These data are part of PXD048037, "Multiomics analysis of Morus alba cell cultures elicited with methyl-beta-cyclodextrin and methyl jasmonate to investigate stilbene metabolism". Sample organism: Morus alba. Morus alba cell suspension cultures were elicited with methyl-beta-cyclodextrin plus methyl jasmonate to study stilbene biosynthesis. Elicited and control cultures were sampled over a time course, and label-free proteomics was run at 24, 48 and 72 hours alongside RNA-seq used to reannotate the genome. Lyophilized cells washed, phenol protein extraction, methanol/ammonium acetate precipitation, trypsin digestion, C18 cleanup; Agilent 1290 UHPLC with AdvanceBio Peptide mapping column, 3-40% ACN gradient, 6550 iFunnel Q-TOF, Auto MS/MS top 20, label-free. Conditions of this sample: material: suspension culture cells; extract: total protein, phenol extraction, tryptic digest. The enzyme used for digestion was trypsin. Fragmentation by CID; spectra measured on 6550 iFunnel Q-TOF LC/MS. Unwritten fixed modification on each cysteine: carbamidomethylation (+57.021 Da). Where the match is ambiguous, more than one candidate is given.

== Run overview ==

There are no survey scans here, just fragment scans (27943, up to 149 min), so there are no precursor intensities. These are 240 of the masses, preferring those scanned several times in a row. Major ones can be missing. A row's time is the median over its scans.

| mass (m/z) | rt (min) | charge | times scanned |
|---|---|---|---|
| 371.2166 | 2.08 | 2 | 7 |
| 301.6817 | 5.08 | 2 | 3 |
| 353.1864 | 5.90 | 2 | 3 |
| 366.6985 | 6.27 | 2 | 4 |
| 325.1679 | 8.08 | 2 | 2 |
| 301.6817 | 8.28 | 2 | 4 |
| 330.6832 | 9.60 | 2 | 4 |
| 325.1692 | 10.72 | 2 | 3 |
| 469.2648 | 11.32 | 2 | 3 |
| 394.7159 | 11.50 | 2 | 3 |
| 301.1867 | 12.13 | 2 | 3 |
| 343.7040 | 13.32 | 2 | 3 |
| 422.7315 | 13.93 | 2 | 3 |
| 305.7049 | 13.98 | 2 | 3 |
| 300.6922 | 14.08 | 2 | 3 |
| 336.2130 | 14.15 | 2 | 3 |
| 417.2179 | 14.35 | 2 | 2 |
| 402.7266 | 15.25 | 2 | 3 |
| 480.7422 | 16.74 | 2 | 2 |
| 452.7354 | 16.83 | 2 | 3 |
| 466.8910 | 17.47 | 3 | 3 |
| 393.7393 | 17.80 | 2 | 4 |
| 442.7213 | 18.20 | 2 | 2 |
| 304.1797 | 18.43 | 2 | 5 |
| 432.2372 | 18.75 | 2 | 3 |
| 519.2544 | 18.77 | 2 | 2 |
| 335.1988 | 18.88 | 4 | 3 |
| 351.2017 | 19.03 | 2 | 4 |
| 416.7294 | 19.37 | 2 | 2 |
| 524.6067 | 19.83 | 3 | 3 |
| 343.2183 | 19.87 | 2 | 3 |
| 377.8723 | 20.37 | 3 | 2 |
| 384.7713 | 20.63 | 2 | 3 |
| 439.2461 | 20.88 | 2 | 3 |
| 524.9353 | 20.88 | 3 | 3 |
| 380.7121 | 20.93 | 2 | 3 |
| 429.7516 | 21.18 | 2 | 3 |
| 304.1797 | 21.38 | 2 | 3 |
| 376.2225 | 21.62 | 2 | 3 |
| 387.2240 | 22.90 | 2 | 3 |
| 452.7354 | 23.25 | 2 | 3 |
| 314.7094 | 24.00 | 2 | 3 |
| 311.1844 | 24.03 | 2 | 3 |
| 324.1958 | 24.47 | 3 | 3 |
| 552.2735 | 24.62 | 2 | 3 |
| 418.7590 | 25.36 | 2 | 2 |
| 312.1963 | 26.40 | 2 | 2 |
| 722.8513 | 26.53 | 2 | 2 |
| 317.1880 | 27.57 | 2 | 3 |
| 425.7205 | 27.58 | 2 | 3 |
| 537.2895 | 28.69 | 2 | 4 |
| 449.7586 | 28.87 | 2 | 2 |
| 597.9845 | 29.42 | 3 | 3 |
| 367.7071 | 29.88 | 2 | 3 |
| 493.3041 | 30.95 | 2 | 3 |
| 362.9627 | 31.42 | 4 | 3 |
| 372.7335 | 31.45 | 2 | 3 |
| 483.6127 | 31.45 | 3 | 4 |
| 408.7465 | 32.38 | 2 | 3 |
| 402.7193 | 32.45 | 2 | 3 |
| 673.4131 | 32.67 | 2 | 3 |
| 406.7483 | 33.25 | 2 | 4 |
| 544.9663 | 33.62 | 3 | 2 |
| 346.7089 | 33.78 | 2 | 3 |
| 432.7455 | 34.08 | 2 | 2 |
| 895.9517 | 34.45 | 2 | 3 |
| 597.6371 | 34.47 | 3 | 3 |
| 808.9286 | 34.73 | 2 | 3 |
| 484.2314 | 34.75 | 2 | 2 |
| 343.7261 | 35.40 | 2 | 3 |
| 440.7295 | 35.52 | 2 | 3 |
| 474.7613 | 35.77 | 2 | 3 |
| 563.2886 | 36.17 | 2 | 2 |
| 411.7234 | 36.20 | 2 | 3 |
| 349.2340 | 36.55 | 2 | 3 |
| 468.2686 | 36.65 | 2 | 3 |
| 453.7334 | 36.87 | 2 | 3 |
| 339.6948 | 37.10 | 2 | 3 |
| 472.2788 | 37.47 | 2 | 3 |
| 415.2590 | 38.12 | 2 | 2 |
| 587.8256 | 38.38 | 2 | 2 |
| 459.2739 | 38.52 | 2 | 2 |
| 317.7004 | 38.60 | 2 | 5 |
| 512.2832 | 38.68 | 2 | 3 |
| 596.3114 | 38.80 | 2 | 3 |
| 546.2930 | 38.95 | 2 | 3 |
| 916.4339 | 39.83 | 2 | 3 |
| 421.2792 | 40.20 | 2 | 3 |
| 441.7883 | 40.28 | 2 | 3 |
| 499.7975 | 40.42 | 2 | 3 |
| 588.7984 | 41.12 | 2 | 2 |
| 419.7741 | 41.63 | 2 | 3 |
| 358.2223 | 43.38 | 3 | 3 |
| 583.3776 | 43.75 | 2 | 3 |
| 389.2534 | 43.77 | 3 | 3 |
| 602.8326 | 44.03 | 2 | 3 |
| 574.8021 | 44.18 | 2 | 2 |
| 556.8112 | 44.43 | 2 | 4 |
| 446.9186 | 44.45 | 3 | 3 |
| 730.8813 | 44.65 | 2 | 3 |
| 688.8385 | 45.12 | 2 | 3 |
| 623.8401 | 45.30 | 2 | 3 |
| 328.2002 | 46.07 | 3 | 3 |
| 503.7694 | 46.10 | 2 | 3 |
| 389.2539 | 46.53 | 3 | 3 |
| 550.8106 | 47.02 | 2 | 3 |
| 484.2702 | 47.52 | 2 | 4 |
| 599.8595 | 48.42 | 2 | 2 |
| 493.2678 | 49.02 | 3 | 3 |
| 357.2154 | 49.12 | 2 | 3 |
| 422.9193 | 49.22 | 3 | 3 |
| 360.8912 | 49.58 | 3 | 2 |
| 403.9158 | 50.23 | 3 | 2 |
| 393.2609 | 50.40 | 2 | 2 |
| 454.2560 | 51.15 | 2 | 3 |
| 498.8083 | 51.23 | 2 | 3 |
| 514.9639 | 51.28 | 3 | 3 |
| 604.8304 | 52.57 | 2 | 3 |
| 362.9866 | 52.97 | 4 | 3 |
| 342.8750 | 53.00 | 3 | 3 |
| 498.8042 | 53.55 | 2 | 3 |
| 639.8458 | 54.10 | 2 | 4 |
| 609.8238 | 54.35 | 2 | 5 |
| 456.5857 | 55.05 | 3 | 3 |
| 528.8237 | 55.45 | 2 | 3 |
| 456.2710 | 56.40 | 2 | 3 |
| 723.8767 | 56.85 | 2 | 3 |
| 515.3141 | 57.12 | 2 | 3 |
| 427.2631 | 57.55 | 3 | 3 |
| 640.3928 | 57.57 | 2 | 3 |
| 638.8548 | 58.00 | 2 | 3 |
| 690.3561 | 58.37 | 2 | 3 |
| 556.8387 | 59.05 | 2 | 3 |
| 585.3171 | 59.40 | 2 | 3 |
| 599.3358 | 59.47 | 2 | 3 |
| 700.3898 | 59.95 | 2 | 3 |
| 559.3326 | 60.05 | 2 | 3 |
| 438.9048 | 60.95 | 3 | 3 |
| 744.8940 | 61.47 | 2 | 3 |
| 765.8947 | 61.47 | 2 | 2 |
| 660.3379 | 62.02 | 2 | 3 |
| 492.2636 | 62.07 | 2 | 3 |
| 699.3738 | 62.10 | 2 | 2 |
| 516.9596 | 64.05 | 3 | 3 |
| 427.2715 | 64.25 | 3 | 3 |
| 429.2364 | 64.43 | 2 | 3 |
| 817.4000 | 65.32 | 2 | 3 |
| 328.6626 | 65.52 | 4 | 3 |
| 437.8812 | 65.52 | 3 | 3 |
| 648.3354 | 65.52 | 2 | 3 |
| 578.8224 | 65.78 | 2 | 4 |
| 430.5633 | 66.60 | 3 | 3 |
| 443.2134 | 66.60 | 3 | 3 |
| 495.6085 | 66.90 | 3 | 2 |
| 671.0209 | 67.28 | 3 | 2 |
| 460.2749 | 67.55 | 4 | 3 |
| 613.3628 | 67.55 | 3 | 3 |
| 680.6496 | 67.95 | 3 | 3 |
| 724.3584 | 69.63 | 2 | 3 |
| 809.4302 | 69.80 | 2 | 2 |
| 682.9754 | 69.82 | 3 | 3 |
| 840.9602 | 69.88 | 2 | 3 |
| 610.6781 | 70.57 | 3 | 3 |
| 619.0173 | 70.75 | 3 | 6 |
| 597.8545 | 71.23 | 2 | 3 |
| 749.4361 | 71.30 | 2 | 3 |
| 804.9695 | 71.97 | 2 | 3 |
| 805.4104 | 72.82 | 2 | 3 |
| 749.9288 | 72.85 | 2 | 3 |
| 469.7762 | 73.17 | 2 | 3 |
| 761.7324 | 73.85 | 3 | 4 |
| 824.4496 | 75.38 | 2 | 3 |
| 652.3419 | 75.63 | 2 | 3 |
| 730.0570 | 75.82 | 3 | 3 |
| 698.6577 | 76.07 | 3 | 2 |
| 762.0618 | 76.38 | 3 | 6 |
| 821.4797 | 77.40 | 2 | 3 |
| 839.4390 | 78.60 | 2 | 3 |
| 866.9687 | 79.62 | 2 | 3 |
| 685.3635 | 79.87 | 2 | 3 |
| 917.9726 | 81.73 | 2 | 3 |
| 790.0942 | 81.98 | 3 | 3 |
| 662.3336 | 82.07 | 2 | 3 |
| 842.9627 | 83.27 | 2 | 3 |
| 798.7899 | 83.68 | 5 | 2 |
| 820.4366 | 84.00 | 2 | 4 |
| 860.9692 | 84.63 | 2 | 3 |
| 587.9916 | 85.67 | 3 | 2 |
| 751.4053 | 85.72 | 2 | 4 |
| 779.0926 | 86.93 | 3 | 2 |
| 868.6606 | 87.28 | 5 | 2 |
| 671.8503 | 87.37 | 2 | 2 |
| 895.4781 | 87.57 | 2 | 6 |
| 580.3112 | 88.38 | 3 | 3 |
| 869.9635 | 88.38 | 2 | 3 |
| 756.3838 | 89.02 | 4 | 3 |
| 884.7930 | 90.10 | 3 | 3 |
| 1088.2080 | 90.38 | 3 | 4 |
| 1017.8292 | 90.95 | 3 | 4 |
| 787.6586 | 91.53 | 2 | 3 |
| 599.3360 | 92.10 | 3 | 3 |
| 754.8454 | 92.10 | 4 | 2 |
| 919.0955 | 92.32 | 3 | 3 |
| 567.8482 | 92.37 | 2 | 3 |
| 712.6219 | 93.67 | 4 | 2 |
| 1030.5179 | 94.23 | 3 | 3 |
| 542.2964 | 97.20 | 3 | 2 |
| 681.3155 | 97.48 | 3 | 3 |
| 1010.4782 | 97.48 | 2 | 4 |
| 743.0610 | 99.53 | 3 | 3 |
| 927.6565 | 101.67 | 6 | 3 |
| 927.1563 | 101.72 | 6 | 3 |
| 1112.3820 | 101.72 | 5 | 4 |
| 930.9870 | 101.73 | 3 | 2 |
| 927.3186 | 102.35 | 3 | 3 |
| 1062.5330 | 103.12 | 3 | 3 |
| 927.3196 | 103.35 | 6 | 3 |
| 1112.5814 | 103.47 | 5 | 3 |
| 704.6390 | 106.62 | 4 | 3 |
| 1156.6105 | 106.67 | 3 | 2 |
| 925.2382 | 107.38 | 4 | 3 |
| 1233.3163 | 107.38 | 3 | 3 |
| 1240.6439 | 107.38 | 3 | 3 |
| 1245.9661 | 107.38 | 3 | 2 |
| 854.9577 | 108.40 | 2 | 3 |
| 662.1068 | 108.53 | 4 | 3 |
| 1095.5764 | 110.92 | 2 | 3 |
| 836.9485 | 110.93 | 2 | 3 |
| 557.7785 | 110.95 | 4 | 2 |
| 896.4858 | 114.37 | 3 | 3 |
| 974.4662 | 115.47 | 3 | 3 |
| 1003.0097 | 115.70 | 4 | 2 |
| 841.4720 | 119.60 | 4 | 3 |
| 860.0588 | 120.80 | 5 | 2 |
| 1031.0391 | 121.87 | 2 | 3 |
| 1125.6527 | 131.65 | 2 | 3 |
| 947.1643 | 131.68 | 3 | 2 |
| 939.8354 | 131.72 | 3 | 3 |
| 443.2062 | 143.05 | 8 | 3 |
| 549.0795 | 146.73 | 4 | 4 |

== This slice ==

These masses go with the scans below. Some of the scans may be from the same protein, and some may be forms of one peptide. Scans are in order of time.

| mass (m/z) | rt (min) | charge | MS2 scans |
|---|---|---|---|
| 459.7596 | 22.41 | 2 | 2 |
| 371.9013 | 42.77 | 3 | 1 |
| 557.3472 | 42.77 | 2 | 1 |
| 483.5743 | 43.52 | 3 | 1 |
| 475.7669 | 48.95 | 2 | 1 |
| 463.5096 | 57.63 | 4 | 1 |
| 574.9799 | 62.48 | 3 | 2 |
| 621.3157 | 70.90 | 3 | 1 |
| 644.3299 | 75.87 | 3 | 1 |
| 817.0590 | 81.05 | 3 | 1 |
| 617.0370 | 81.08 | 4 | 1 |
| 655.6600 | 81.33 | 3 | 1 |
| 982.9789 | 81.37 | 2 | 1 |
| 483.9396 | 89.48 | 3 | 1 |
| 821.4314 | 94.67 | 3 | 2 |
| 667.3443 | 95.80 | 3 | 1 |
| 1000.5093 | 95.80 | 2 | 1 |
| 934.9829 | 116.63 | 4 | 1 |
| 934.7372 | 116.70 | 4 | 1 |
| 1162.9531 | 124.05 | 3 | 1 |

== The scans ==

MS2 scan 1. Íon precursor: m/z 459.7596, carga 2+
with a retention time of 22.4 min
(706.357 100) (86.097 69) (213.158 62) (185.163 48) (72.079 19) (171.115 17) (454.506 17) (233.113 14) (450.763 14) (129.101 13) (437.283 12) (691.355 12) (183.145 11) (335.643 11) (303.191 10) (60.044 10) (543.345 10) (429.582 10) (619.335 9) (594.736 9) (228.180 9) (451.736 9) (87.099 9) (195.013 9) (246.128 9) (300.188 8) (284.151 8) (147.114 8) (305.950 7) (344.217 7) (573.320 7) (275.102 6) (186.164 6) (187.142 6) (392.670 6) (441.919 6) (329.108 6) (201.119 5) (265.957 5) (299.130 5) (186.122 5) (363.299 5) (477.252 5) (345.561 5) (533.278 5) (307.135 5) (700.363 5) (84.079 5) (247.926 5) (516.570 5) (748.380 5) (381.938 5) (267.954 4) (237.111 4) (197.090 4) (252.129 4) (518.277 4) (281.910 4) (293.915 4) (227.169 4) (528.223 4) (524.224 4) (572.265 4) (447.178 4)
Matches: {"LVSTLEEK": "medium, 80%"}
From: CDK5RAP3-like protein (L484_028045, W9S802, Morus notabilis), if the peptide is right
Matched peaks:
* 706.357 = y6
* 86.097 = imm L/I
* 213.158 = b2
* 185.163 = a2
* 72.079 = imm V
* 450.763 = prec-18^2
* 129.101 = y1-18
* 60.044 = imm S
* 619.335 = y5
* 87.099 = imm L/I iso1
* 300.188 = b3
* 147.114 = y1
* 186.164 = a2 iso1
* 84.079 = imm K-17
* 518.277 = y4

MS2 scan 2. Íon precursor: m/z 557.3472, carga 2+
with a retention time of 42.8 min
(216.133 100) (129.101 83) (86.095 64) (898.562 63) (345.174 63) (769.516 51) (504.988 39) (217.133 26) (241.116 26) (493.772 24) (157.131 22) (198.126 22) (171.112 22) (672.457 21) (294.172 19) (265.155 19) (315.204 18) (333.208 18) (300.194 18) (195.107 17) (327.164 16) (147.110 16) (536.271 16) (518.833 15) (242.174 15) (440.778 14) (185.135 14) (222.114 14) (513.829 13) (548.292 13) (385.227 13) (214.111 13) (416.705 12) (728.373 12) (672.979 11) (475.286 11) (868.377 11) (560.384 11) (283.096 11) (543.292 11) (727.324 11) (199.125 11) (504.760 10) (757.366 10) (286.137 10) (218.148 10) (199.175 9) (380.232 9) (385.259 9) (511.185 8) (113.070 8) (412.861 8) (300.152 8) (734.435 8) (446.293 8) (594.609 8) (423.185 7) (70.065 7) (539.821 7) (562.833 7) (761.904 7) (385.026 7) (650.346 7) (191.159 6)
Matches: {"SKEPILLSVK": "high, 99%"}
From: Histone deacetylase HDT1 (L484_003291, W9R3F0, Morus notabilis)
Matched peaks:
* 216.133 = b2
* 129.101 = y1-18
* 86.095 = imm L/I
* 898.562 = y8
* 345.174 = b3
* 769.516 = y7
* 198.126 = b2-18
* 672.457 = y6
* 315.204 = y3-18
* 333.208 = y3
* 327.164 = b3-18
* 147.110 = y1
* 440.778 = y8-18^2
* 513.829 = y9^2
* 475.286 = b9-18^2
* 385.259 = y7^2
* 446.293 = y4
* 70.065 = imm P

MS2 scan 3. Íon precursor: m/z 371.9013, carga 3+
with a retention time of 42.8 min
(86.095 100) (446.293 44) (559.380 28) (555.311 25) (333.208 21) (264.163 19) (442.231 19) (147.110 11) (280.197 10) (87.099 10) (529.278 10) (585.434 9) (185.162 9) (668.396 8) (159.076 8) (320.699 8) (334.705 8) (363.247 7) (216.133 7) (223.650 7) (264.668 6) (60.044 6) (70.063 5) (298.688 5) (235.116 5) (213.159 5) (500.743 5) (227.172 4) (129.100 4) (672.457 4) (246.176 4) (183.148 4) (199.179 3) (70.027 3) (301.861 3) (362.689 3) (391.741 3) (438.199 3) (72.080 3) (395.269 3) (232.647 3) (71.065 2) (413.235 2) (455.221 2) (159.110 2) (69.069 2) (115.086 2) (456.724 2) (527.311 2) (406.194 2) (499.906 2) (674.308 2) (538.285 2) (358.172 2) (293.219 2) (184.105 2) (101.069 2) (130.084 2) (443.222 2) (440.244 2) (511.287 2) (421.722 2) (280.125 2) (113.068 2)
Same neutral mass as scan 2, in a different charge state and at about the same time. The peaks in common include that scan's b2, y1, y3, y4 and y6.
Matches: {"SKEPILLSVK": "high, 99%"}
From: Histone deacetylase HDT1 (L484_003291, W9R3F0, Morus notabilis)
Matched peaks:
* 86.095 = imm L/I
* 446.293 = y4
* 559.380 = y5
* 555.311 = b5
* 333.208 = y3
* 442.231 = b4
* 147.110 = y1
* 280.197 = y5^2
* 87.099 = imm L/I iso1
* 668.396 = b6
* 334.705 = b6^2
* 216.133 = b2
* 223.650 = y4^2
* 60.044 = a1
* 70.063 = imm P
* 227.172 = int. IL
* 129.100 = y1-18
* 672.457 = y6
* 246.176 = y2
* 199.179 = int. IL-28
* 72.080 = imm V
* 527.311 = a5
* 538.285 = b5-17
* 130.084 = y1-17

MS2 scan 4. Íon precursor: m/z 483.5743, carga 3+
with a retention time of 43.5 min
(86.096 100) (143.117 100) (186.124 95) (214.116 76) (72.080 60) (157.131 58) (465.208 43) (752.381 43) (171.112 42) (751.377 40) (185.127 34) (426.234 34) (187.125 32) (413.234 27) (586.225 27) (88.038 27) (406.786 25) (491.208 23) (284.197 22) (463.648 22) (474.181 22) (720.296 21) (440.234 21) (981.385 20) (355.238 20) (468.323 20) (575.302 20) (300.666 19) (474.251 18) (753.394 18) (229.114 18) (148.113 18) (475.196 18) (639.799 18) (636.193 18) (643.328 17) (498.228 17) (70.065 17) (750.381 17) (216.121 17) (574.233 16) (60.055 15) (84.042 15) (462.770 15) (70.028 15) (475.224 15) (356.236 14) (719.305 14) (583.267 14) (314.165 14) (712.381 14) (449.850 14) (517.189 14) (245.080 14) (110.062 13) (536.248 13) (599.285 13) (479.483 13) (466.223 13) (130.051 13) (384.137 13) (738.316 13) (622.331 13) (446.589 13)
Matches: {"GILAIDESNATCGK": "high, 99%"}
From: Fructose-bisphosphate aldolase (L484_025843, W9R2N5, Morus notabilis)
Matched peaks:
* 86.096 = imm L/I
* 143.117 = a2
* 186.124 = y2-18
* 465.208 = y4
* 171.112 = b2
* 187.125 = y2-18 iso1
* 88.038 = imm D
* 491.208 = y9^2
* 284.197 = b3
* 720.296 = y7-17
* 981.385 = y9
* 355.238 = b4
* 468.323 = b5
* 639.799 = y12^2
* 719.305 = y7-18
* 583.267 = y11^2
* 712.381 = b7
* 536.248 = y5

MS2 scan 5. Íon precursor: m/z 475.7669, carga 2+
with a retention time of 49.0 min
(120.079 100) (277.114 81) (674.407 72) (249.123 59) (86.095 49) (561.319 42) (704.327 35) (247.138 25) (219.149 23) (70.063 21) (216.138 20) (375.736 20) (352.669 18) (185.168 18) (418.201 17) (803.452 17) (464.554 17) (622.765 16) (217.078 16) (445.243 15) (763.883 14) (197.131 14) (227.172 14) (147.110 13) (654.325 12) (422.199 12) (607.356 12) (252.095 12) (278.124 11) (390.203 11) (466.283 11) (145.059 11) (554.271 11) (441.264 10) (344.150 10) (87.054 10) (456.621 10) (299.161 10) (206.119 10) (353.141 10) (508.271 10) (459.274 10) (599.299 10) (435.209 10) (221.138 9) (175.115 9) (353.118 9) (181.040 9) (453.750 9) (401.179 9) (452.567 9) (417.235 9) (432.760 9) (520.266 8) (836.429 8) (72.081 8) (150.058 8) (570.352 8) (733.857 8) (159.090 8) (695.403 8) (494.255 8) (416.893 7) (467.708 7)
Matches: {"FELLETAK": "fairly high, 85%"}
From: CDK5RAP3-like protein (L484_028045, W9S802, Morus notabilis)
Matched peaks:
* 120.079 = imm F
* 277.114 = b2
* 674.407 = y6
* 249.123 = a2
* 86.095 = imm L/I
* 561.319 = y5
* 803.452 = y7
* 147.110 = y1
* 390.203 = b3

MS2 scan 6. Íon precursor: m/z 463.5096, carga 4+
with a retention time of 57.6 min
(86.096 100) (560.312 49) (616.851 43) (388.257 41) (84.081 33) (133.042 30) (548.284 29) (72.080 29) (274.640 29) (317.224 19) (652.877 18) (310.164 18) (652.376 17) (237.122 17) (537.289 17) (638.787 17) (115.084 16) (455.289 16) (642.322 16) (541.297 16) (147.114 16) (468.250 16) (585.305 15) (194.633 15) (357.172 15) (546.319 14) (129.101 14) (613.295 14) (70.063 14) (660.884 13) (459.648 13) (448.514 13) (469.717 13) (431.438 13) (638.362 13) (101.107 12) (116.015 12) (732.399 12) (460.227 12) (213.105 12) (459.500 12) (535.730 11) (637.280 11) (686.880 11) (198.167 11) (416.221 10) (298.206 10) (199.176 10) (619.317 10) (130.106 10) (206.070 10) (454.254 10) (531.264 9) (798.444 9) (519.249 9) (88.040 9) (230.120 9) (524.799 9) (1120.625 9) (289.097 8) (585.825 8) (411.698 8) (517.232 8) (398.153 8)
Matches: {"KIVNLDDHIALACAGLK": "high, 99%"}
From: Proteasome subunit alpha type (L484_026660, W9SKJ6, Morus notabilis)
Matched peaks:
* 86.096 = imm L/I
* 560.312 = b10^2
* 616.851 = b11^2
* 388.257 = y4
* 84.081 = imm K-17
* 133.042 = imm C(cam)
* 548.284 = y5
* 72.080 = imm V
* 317.224 = y3
* 652.877 = b12^2 iso1
* 310.164 = y6^2
* 652.376 = b12^2
* 537.289 = y15^3
* 455.289 = b4
* 642.322 = y12^2
* 147.114 = y1
* 468.250 = b8^2
* 194.633 = y4^2
* 129.101 = y1-18
* 101.107 = a1
* 732.399 = y7
* 619.317 = y6
* 531.264 = y5-17
* 798.444 = b7
* 88.040 = imm D
* 524.799 = b9^2
* 289.097 = int. CAG

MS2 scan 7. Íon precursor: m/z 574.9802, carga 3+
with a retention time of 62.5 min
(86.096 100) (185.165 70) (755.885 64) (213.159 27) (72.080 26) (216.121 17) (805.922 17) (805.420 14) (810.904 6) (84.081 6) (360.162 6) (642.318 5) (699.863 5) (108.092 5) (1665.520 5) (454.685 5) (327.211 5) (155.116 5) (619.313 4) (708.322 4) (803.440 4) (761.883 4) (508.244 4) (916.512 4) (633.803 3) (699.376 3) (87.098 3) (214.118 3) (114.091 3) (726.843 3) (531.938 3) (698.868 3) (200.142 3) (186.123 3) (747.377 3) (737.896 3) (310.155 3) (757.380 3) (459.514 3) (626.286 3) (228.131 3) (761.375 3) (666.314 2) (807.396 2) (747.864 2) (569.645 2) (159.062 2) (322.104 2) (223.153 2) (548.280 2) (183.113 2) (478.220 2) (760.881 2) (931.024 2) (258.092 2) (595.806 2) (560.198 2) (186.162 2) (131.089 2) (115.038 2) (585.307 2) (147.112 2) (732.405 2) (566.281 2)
Relative to scan 6, this peptide measures about 128.09 Da lighter. Recurring here: scan 6's y1, y5, y6, y7 and y12^2.
Matches: {"IVNLDDHIALACAGLK": "high, 99%"}
From: Proteasome subunit alpha type (L484_026660, W9SKJ6, Morus notabilis)
Matched peaks:
* 86.096 = imm L/I
* 185.165 = a2
* 755.885 = y14^2
* 213.159 = b2
* 72.080 = imm V
* 805.922 = y15^2 iso1
* 805.420 = y15^2
* 84.081 = imm K-17
* 642.318 = y12^2
* 619.313 = y6
* 803.440 = y8
* 916.512 = y9
* 633.803 = y12-17^2
* 87.098 = imm L/I iso1
* 214.118 = int. VN
* 698.868 = y13^2
* 186.123 = int. VN-28
* 747.377 = y14-17^2
* 228.131 = int. NL
* 807.396 = b7
* 548.280 = y5
* 147.112 = y1
* 732.405 = y7

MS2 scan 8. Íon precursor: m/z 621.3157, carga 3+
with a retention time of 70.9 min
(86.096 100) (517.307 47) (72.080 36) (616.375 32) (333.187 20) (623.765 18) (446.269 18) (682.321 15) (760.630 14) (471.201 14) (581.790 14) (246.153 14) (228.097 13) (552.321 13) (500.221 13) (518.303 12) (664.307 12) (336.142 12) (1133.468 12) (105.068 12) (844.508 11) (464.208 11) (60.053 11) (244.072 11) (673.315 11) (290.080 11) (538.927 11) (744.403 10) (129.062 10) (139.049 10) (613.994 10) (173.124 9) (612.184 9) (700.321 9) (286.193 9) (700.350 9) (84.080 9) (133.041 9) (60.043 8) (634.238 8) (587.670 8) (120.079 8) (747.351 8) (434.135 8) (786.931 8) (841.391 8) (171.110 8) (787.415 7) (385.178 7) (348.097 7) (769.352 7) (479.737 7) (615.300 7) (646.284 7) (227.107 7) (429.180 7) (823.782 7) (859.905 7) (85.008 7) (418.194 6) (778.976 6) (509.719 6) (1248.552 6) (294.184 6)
Matches: unassigned

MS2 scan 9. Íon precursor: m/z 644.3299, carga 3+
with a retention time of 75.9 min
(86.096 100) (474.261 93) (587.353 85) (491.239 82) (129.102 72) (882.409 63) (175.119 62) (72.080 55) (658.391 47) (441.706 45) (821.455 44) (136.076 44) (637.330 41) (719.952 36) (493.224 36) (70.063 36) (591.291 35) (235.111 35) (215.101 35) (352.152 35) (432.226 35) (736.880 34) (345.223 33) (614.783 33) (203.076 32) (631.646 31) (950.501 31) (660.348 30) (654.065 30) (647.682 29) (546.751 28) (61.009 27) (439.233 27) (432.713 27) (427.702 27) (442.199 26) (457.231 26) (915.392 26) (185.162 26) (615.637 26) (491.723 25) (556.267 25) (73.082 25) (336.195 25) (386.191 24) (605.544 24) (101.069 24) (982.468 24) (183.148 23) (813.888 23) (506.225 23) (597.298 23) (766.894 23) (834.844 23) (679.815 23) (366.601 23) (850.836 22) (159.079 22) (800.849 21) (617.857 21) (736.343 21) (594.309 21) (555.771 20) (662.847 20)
Matches: {"SPDGHLFQVEYALEAVR": "high, 99%"}
From: Proteasome subunit alpha type (L484_026660, W9SKJ6, Morus notabilis)
Matched peaks:
* 86.096 = imm L/I
* 474.261 = y4
* 587.353 = y5
* 491.239 = b9^2
* 882.409 = b8
* 175.119 = y1
* 72.080 = imm V
* 658.391 = y6
* 441.706 = b8^2
* 821.455 = y7
* 136.076 = imm Y
* 70.063 = imm P
* 345.223 = y3
* 950.501 = y8
* 546.751 = b10-18^2
* 736.343 = b7-18
* 555.771 = b10^2
* 662.847 = y11^2

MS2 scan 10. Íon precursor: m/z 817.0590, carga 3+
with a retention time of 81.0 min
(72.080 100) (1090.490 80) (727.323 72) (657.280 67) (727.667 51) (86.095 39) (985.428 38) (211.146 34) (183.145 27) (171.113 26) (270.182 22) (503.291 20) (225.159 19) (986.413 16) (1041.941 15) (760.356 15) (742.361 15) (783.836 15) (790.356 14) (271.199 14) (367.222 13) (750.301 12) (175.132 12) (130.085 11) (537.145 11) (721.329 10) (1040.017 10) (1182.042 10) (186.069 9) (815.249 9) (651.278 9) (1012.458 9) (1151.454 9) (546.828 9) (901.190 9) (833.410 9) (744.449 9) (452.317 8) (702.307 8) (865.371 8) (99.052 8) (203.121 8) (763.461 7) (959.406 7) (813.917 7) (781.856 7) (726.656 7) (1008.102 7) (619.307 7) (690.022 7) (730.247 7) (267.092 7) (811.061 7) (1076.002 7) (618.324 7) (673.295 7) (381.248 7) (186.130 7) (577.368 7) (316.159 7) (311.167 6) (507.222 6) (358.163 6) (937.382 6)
Matches: {"GLVPLPGSNNESWCQGLDGLASR, carrying a sodium ion in place of a proton (+21.982 Da) at an undetermined site": "low, 40%"}
From: Fructose-bisphosphate aldolase (L484_025843, W9R2N5, Morus notabilis), if the peptide is right
Matched peaks:
* 72.080 = imm V
* 1090.490 = y20^2
* 86.095 = imm L/I
* 985.428 = y18^2
* 171.113 = b2
* 270.182 = b3
* 503.291 = y5
* 760.356 = y21^3
* 811.061 = prec-18^3
* 618.324 = y6
* 577.368 = b6
* 316.159 = y3-17

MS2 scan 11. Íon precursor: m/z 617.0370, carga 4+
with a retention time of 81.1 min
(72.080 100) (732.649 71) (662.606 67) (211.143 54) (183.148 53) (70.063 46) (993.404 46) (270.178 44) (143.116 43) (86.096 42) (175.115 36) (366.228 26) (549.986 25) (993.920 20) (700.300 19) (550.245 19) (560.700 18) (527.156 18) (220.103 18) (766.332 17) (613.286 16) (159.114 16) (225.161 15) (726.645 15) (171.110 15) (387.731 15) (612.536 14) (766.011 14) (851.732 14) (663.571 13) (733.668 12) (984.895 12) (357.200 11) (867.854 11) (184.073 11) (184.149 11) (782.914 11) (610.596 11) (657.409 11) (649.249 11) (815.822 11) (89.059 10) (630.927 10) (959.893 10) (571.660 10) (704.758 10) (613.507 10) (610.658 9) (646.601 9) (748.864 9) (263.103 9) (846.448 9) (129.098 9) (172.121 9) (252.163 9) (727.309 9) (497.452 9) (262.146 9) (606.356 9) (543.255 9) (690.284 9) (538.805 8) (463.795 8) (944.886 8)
Matches: no confident match

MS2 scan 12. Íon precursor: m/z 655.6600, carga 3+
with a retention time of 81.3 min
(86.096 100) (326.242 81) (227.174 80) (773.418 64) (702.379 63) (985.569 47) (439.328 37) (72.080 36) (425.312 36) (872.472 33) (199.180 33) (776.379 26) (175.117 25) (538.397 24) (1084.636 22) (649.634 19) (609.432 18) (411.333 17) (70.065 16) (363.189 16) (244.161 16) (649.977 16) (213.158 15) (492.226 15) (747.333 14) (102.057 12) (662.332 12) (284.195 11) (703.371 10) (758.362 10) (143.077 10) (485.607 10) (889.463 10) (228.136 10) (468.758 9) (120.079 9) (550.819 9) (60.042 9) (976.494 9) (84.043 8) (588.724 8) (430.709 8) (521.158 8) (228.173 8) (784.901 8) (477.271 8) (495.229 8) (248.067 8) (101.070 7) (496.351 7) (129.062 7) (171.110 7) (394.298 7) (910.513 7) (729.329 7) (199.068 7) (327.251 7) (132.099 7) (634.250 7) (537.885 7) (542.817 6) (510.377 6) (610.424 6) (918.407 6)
Matches: {"SCDASLLLESLNGIESEK": "fairly high, 90%"}
From: Peroxidase (L484_024421, W9SLL6, Morus notabilis)
Matched peaks:
* 86.096 = imm L/I
* 776.379 = y7
* 363.189 = y3
* 649.977 = prec-17^3
* 492.226 = y4
* 747.333 = b7
* 662.332 = y6
* 758.362 = y7-18
* 889.463 = y8
* 976.494 = y9
* 521.158 = b5
* 248.067 = b2
* 729.329 = b7-18
* 634.250 = b6
Further peaks fit a co-eluting peptide: ILVLVAGEDILR (2+, m/z 655.91): y1 175.117, b2 227.174, b3 326.242, b4 439.328, b5 538.397, b6 609.432, y6 702.379, y7 773.418, y9 985.569, y10 1084.636

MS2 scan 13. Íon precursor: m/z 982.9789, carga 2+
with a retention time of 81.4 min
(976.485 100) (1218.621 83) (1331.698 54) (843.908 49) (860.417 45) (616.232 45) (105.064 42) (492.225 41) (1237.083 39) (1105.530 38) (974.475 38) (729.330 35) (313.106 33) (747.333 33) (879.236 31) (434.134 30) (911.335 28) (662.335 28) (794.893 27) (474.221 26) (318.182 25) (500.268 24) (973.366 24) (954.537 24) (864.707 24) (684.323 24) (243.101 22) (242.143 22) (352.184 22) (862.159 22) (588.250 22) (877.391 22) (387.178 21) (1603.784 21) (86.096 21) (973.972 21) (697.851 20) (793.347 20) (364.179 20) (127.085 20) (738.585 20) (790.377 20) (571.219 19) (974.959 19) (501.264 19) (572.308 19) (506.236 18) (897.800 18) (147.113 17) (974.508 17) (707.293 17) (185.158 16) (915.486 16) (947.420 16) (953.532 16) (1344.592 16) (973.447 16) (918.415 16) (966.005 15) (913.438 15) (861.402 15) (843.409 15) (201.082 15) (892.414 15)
Same neutral mass as scan 12, in a different charge state and at about the same time. Shared peaks include that scan's b7, y4, y6 and y9.
Matches: {"SCDASLLLESLNGIESEK": "fairly high, 90%"}
From: Peroxidase (L484_024421, W9SLL6, Morus notabilis)
Matched peaks:
* 976.485 = y9
* 1218.621 = y11
* 1331.698 = y12
* 860.417 = b8
* 616.232 = b6-18
* 492.225 = y4
* 1105.530 = y10
* 974.475 = prec-17^2
* 729.330 = b7-18
* 747.333 = b7
* 434.134 = b4
* 662.335 = y6
* 474.221 = y4-18
* 86.096 = imm L/I
* 973.972 = prec-18^2
* 147.113 = y1

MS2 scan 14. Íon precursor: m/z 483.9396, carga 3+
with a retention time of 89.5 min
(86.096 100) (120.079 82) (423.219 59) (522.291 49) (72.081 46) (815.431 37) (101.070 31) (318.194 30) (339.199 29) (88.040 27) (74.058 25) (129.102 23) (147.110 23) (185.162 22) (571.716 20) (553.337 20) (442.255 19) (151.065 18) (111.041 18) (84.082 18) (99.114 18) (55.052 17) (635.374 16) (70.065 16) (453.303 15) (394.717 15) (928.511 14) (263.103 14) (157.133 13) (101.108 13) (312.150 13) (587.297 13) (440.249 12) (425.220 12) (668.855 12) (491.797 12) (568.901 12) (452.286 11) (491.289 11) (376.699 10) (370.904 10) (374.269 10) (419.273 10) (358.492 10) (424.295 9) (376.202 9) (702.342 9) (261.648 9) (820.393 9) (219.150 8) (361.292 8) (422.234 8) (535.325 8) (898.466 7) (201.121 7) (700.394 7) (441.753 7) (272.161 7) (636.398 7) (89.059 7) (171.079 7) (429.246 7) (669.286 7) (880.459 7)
Matches: {"IPQLTFDLVFEK": "high, 99%"}
From: Histone deacetylase HDT1 (L484_003291, W9R3F0, Morus notabilis)
Matched peaks:
* 86.096 = imm L/I
* 120.079 = imm F
* 423.219 = y3
* 522.291 = y4
* 72.081 = imm V
* 815.431 = b7
* 101.070 = imm Q
* 318.194 = y5^2
* 339.199 = b3
* 88.040 = imm D
* 129.102 = y1-18
* 553.337 = b5
* 84.082 = imm K-17
* 635.374 = y5
* 70.065 = imm P
* 928.511 = b8
* 263.103 = int. FD
* 101.108 = imm K
* 440.249 = int. PQLT
* 668.855 = y11^2
* 452.286 = b4
* 702.342 = int. PQLTFD
* 261.648 = y4^2
* 535.325 = b5-18
* 700.394 = b6
* 880.459 = y7-17

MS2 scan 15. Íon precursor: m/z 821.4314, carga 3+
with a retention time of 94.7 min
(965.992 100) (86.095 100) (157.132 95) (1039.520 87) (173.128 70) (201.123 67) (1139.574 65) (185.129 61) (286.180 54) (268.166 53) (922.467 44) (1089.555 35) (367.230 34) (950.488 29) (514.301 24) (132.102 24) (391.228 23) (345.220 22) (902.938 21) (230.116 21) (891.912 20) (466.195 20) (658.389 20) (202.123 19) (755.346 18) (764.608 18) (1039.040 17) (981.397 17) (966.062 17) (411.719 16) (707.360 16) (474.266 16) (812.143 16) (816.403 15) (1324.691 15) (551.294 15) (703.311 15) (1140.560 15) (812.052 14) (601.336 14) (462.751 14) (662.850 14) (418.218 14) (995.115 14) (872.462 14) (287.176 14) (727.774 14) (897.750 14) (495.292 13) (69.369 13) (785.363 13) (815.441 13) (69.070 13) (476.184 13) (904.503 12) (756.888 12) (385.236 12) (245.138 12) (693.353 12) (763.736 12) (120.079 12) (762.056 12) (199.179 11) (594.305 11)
Compared with scan 9, this peptide measures about 531.30 Da heavier. Recurring here: that scan's y3, y4, y6, y8 and y11^2. Moved by the same mass, divided by the ion's charge: scan 9's b8^2 to 707.360 (b13^2 here), b9^2 to 756.888 (b14^2 here).
Matches: {"AITVFSPDGHLFQVEYALEAVR": "high, 99%"}
From: Proteasome subunit alpha type (L484_026660, W9SKJ6, Morus notabilis)
Matched peaks:
* 965.992 = y17^2
* 86.095 = imm L/I
* 157.132 = a2
* 1039.520 = y18^2
* 173.128 = int. TV-28
* 201.123 = int. TV
* 1139.574 = y20^2
* 185.129 = b2
* 286.180 = b3
* 268.166 = b3-18
* 922.467 = y16^2
* 367.230 = b4-18
* 950.488 = y8
* 514.301 = b5-18
* 345.220 = y3
* 902.938 = b16^2
* 658.389 = y6
* 707.360 = b13^2
* 474.266 = y4
* 1324.691 = y11
* 601.336 = b6-18
* 662.850 = y11^2
* 815.441 = prec-18^3
* 756.888 = b14^2
* 120.079 = imm F

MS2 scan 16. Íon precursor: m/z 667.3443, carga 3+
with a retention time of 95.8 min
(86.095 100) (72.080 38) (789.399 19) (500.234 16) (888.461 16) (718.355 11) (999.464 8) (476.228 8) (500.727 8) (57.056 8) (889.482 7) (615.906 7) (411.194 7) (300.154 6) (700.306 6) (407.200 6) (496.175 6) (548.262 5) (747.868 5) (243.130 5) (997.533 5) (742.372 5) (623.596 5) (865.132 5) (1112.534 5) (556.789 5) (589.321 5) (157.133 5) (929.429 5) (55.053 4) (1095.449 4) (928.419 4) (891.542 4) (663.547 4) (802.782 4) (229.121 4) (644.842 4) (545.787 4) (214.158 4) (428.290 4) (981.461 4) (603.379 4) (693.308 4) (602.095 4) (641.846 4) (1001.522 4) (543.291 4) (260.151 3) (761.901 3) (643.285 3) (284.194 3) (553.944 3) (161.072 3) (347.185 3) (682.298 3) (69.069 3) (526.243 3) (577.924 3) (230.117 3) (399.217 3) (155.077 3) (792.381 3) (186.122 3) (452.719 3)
Matches: {"QLEEAEIDAIVAEIEAEK": "high, 99%"}
From: Proteasome subunit alpha type (L484_026660, W9SKJ6, Morus notabilis)
Matched peaks:
* 86.095 = imm L/I
* 72.080 = imm V
* 789.399 = y7
* 500.234 = b4
* 888.461 = y8
* 718.355 = y6
* 999.464 = b9
* 476.228 = y4
* 300.154 = int. IDA
* 700.306 = b6
* 742.372 = y14-17^2
* 1112.534 = b10
* 589.321 = y5
* 929.429 = b8 iso1
* 928.419 = b8
* 214.158 = a2
* 981.461 = b9-18
* 641.846 = y12-18^2
* 284.194 = int. AIV
* 347.185 = y3
* 682.298 = b6-18

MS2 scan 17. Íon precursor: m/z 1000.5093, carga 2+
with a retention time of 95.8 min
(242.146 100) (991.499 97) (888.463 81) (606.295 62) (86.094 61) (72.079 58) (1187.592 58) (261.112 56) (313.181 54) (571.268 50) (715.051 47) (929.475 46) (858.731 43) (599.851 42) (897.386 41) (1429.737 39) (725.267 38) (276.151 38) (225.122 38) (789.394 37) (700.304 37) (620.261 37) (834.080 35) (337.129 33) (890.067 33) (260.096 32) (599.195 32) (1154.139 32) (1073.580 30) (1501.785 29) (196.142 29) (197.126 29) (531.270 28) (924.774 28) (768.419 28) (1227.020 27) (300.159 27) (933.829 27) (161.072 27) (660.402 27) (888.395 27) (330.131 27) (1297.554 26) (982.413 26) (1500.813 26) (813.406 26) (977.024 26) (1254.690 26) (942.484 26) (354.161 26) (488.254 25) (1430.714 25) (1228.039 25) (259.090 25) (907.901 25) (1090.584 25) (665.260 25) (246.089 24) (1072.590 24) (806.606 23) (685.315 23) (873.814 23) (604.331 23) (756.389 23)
Same neutral mass as scan 16, at another charge and at about the same time. Shared peaks include that scan's b6, y7 and y8.
Matches: {"QLEEAEIDAIVAEIEAEK": "fairly high, 90%"}
From: Proteasome subunit alpha type (L484_026660, W9SKJ6, Morus notabilis)
Matched peaks:
* 242.146 = b2
* 991.499 = prec-18^2
* 888.463 = y8
* 86.094 = imm L/I
* 72.079 = imm V
* 1187.592 = y11
* 571.268 = b5
* 1429.737 = y13
* 276.151 = y2
* 225.122 = b2-17
* 789.394 = y7
* 700.304 = b6
* 982.413 = b9-17
* 813.406 = b7
* 354.161 = b3-17
* 1072.590 = y10

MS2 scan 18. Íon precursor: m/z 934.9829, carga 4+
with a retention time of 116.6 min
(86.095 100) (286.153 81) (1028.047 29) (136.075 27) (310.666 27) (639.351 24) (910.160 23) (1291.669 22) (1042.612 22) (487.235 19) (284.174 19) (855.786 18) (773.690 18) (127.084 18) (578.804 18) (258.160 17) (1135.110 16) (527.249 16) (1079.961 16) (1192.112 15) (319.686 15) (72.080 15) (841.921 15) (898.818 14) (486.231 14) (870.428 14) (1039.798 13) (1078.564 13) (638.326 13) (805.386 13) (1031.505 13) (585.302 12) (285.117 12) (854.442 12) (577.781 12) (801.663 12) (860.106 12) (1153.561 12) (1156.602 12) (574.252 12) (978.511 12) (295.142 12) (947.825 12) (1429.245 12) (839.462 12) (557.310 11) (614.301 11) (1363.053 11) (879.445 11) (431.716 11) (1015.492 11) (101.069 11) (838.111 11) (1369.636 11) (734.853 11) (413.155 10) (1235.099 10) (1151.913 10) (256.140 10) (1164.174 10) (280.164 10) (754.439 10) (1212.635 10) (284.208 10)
Matches: {"VWAEVFFYLAQNN[Deamidated]VTFEGILLKPSMVTPGAEHK": "low, 55%", "VWAEVFFYLAQN[Deamidated]NVTFEGILLKPSMVTPGAEHK": "very low, 30%"}
From: Fructose-bisphosphate aldolase (L484_025843, W9R2N5, Morus notabilis)
Matched peaks, taking the likeliest candidate:
* 86.095 = imm L/I
* 286.153 = b2
* 1028.047 = y19^2
* 136.075 = imm Y
* 310.666 = y6-18^2
* 1291.669 = y24^2
* 284.174 = y2
* 258.160 = a2
* 1135.110 = y21^2
* 1192.112 = y22^2
* 72.080 = imm V
* 486.231 = b4
* 638.326 = y6
* 585.302 = b5
* 1153.561 = y11
* 295.142 = int. FF
* 839.462 = y16^2
* 557.310 = a5
* 879.445 = b7
* 101.069 = imm Q

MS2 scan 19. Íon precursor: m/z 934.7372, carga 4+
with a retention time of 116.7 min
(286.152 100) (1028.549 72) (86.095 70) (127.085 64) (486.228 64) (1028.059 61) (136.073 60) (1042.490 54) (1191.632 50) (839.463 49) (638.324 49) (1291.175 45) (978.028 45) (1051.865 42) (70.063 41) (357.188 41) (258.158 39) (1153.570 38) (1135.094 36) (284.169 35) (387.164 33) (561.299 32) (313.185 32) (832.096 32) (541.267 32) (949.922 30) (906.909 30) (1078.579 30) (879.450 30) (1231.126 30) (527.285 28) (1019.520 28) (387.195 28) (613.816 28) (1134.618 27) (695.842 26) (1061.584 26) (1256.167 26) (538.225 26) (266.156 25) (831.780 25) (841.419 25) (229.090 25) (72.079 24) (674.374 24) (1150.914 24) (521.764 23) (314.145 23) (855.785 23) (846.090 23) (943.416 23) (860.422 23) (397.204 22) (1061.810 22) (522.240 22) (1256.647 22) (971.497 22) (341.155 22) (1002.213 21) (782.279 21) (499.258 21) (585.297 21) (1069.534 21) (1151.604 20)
Matches: {"VWAEVFFYLAQNNVTFEGILLKPSMVTPGAEHK": "fairly high, 90%"}
From: Fructose-bisphosphate aldolase (L484_025843, W9R2N5, Morus notabilis)
Matched peaks:
* 286.152 = b2
* 86.095 = imm L/I
* 486.228 = b4
* 1028.059 = y19^2
* 136.073 = imm Y
* 1042.490 = b8
* 1191.632 = y22^2
* 839.463 = y16^2
* 638.324 = y6
* 1291.175 = y24^2
* 70.063 = imm P
* 357.188 = b3
* 258.158 = a2
* 1153.570 = y11
* 284.169 = y2
* 387.164 = int. WAE
* 313.185 = int. LAQ
* 541.267 = y5
* 879.450 = b7
* 1019.520 = y19-17^2
* 1134.618 = y21^2
* 266.156 = y2-18
* 229.090 = int. NN
* 72.079 = imm V
* 1150.914 = y31^3
* 314.145 = int. AQN
* 585.297 = b5

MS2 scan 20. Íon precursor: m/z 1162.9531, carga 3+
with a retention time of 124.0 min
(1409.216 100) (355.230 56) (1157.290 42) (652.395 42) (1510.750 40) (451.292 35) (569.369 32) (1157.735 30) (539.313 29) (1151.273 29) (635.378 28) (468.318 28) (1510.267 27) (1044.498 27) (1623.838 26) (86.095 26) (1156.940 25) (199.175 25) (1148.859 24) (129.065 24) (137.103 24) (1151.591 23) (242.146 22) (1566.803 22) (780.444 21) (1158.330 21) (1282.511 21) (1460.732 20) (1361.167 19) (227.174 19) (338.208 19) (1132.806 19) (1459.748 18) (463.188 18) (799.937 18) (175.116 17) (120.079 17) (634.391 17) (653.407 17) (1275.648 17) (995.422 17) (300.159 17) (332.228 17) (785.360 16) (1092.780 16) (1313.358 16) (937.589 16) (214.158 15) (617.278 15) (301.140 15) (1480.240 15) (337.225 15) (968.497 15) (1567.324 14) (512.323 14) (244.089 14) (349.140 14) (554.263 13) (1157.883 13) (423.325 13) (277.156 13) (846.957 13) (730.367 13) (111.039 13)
Matches: {"QLLLTTPGLGEYISGAILFEETLYQSTTDGKK": "low, 60%"}
From: Fructose-bisphosphate aldolase (L484_025843, W9R2N5, Morus notabilis), if the peptide is right
Matched peaks:
* 1409.216 = y26^2
* 355.230 = b3
* 1157.290 = prec-17^3
* 652.395 = b6-18
* 451.292 = b4-17
* 569.369 = b5
* 468.318 = b4
* 1510.267 = y28^2
* 86.095 = imm L/I
* 1156.940 = prec-18^3
* 129.065 = int. GA
* 242.146 = b2
* 1566.803 = y29^2
* 227.174 = int. LL
* 338.208 = b3-17
* 1459.748 = y27^2
* 120.079 = imm F
* 1275.648 = y23^2
* 332.228 = y3
* 937.589 = b9
* 214.158 = a2
* 337.225 = b3-18
* 277.156 = int. YI

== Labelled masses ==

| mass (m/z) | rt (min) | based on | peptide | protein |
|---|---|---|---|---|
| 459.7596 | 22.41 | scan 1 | LVSTLEEK (uncertain) | CDK5RAP3-like protein (W9S802), if the peptide is right |
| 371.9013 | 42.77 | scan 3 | SKEPILLSVK | Histone deacetylase HDT1 (W9R3F0) |
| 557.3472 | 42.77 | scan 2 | SKEPILLSVK | Histone deacetylase HDT1 (W9R3F0) |
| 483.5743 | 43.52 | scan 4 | GILAIDESNATCGK | Fructose-bisphosphate aldolase (W9R2N5) |
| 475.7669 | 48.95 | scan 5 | FELLETAK | CDK5RAP3-like protein (W9S802) |
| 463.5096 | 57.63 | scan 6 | KIVNLDDHIALACAGLK | Proteasome subunit alpha type (W9SKJ6) |
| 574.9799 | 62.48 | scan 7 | IVNLDDHIALACAGLK | Proteasome subunit alpha type (W9SKJ6) |
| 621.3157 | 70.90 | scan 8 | not assigned | - |
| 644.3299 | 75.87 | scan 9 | SPDGHLFQVEYALEAVR | Proteasome subunit alpha type (W9SKJ6) |
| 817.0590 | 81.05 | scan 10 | GLVPLPGSNNESWCQGLDGLASR, carrying a sodium ion in place of a proton (+21.982 Da) at an undetermined site (only a guess) | Fructose-bisphosphate aldolase (W9R2N5), if the peptide is right |
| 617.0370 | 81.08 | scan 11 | not assigned | - |
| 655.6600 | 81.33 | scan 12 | SCDASLLLESLNGIESEK | Peroxidase (W9SLL6) |
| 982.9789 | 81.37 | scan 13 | SCDASLLLESLNGIESEK | Peroxidase (W9SLL6) |
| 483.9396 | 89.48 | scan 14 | IPQLTFDLVFEK | Histone deacetylase HDT1 (W9R3F0) |
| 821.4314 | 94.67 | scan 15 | AITVFSPDGHLFQVEYALEAVR | Proteasome subunit alpha type (W9SKJ6) |
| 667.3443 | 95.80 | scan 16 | QLEEAEIDAIVAEIEAEK | Proteasome subunit alpha type (W9SKJ6) |
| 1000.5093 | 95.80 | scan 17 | QLEEAEIDAIVAEIEAEK | Proteasome subunit alpha type (W9SKJ6) |
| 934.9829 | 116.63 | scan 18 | VWAEVFFYLAQNN[Deamidated]VTFEGILLKPSMVTPGAEHK (site uncertain) | Fructose-bisphosphate aldolase (W9R2N5) |
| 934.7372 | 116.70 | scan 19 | VWAEVFFYLAQNNVTFEGILLKPSMVTPGAEHK | Fructose-bisphosphate aldolase (W9R2N5) |
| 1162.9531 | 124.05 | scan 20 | QLLLTTPGLGEYISGAILFEETLYQSTTDGKK (uncertain) | Fructose-bisphosphate aldolase (W9R2N5), if the peptide is right |

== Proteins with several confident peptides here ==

- Scans 2, 3 and 14: 2 peptides of Histone deacetylase HDT1 (L484_003291, W9R3F0, Morus notabilis). These scans cover residues 38-47 and 63-74 of its 291 residues.
- Scans 4, 18 and 19: 2 peptides of Fructose-bisphosphate aldolase (L484_025843, W9R2N5, Morus notabilis). These scans cover residues 60-73 and 238-270 of its 390 residues. Scans 10 and 20 may belong here too.
- Scans 6, 7, 9, 15, 16 and 17: 5 peptides of Proteasome subunit alpha type (L484_026660, W9SKJ6, Morus notabilis). These scans cover residues 7-28, 62-78 and 208-225 of its 239 residues.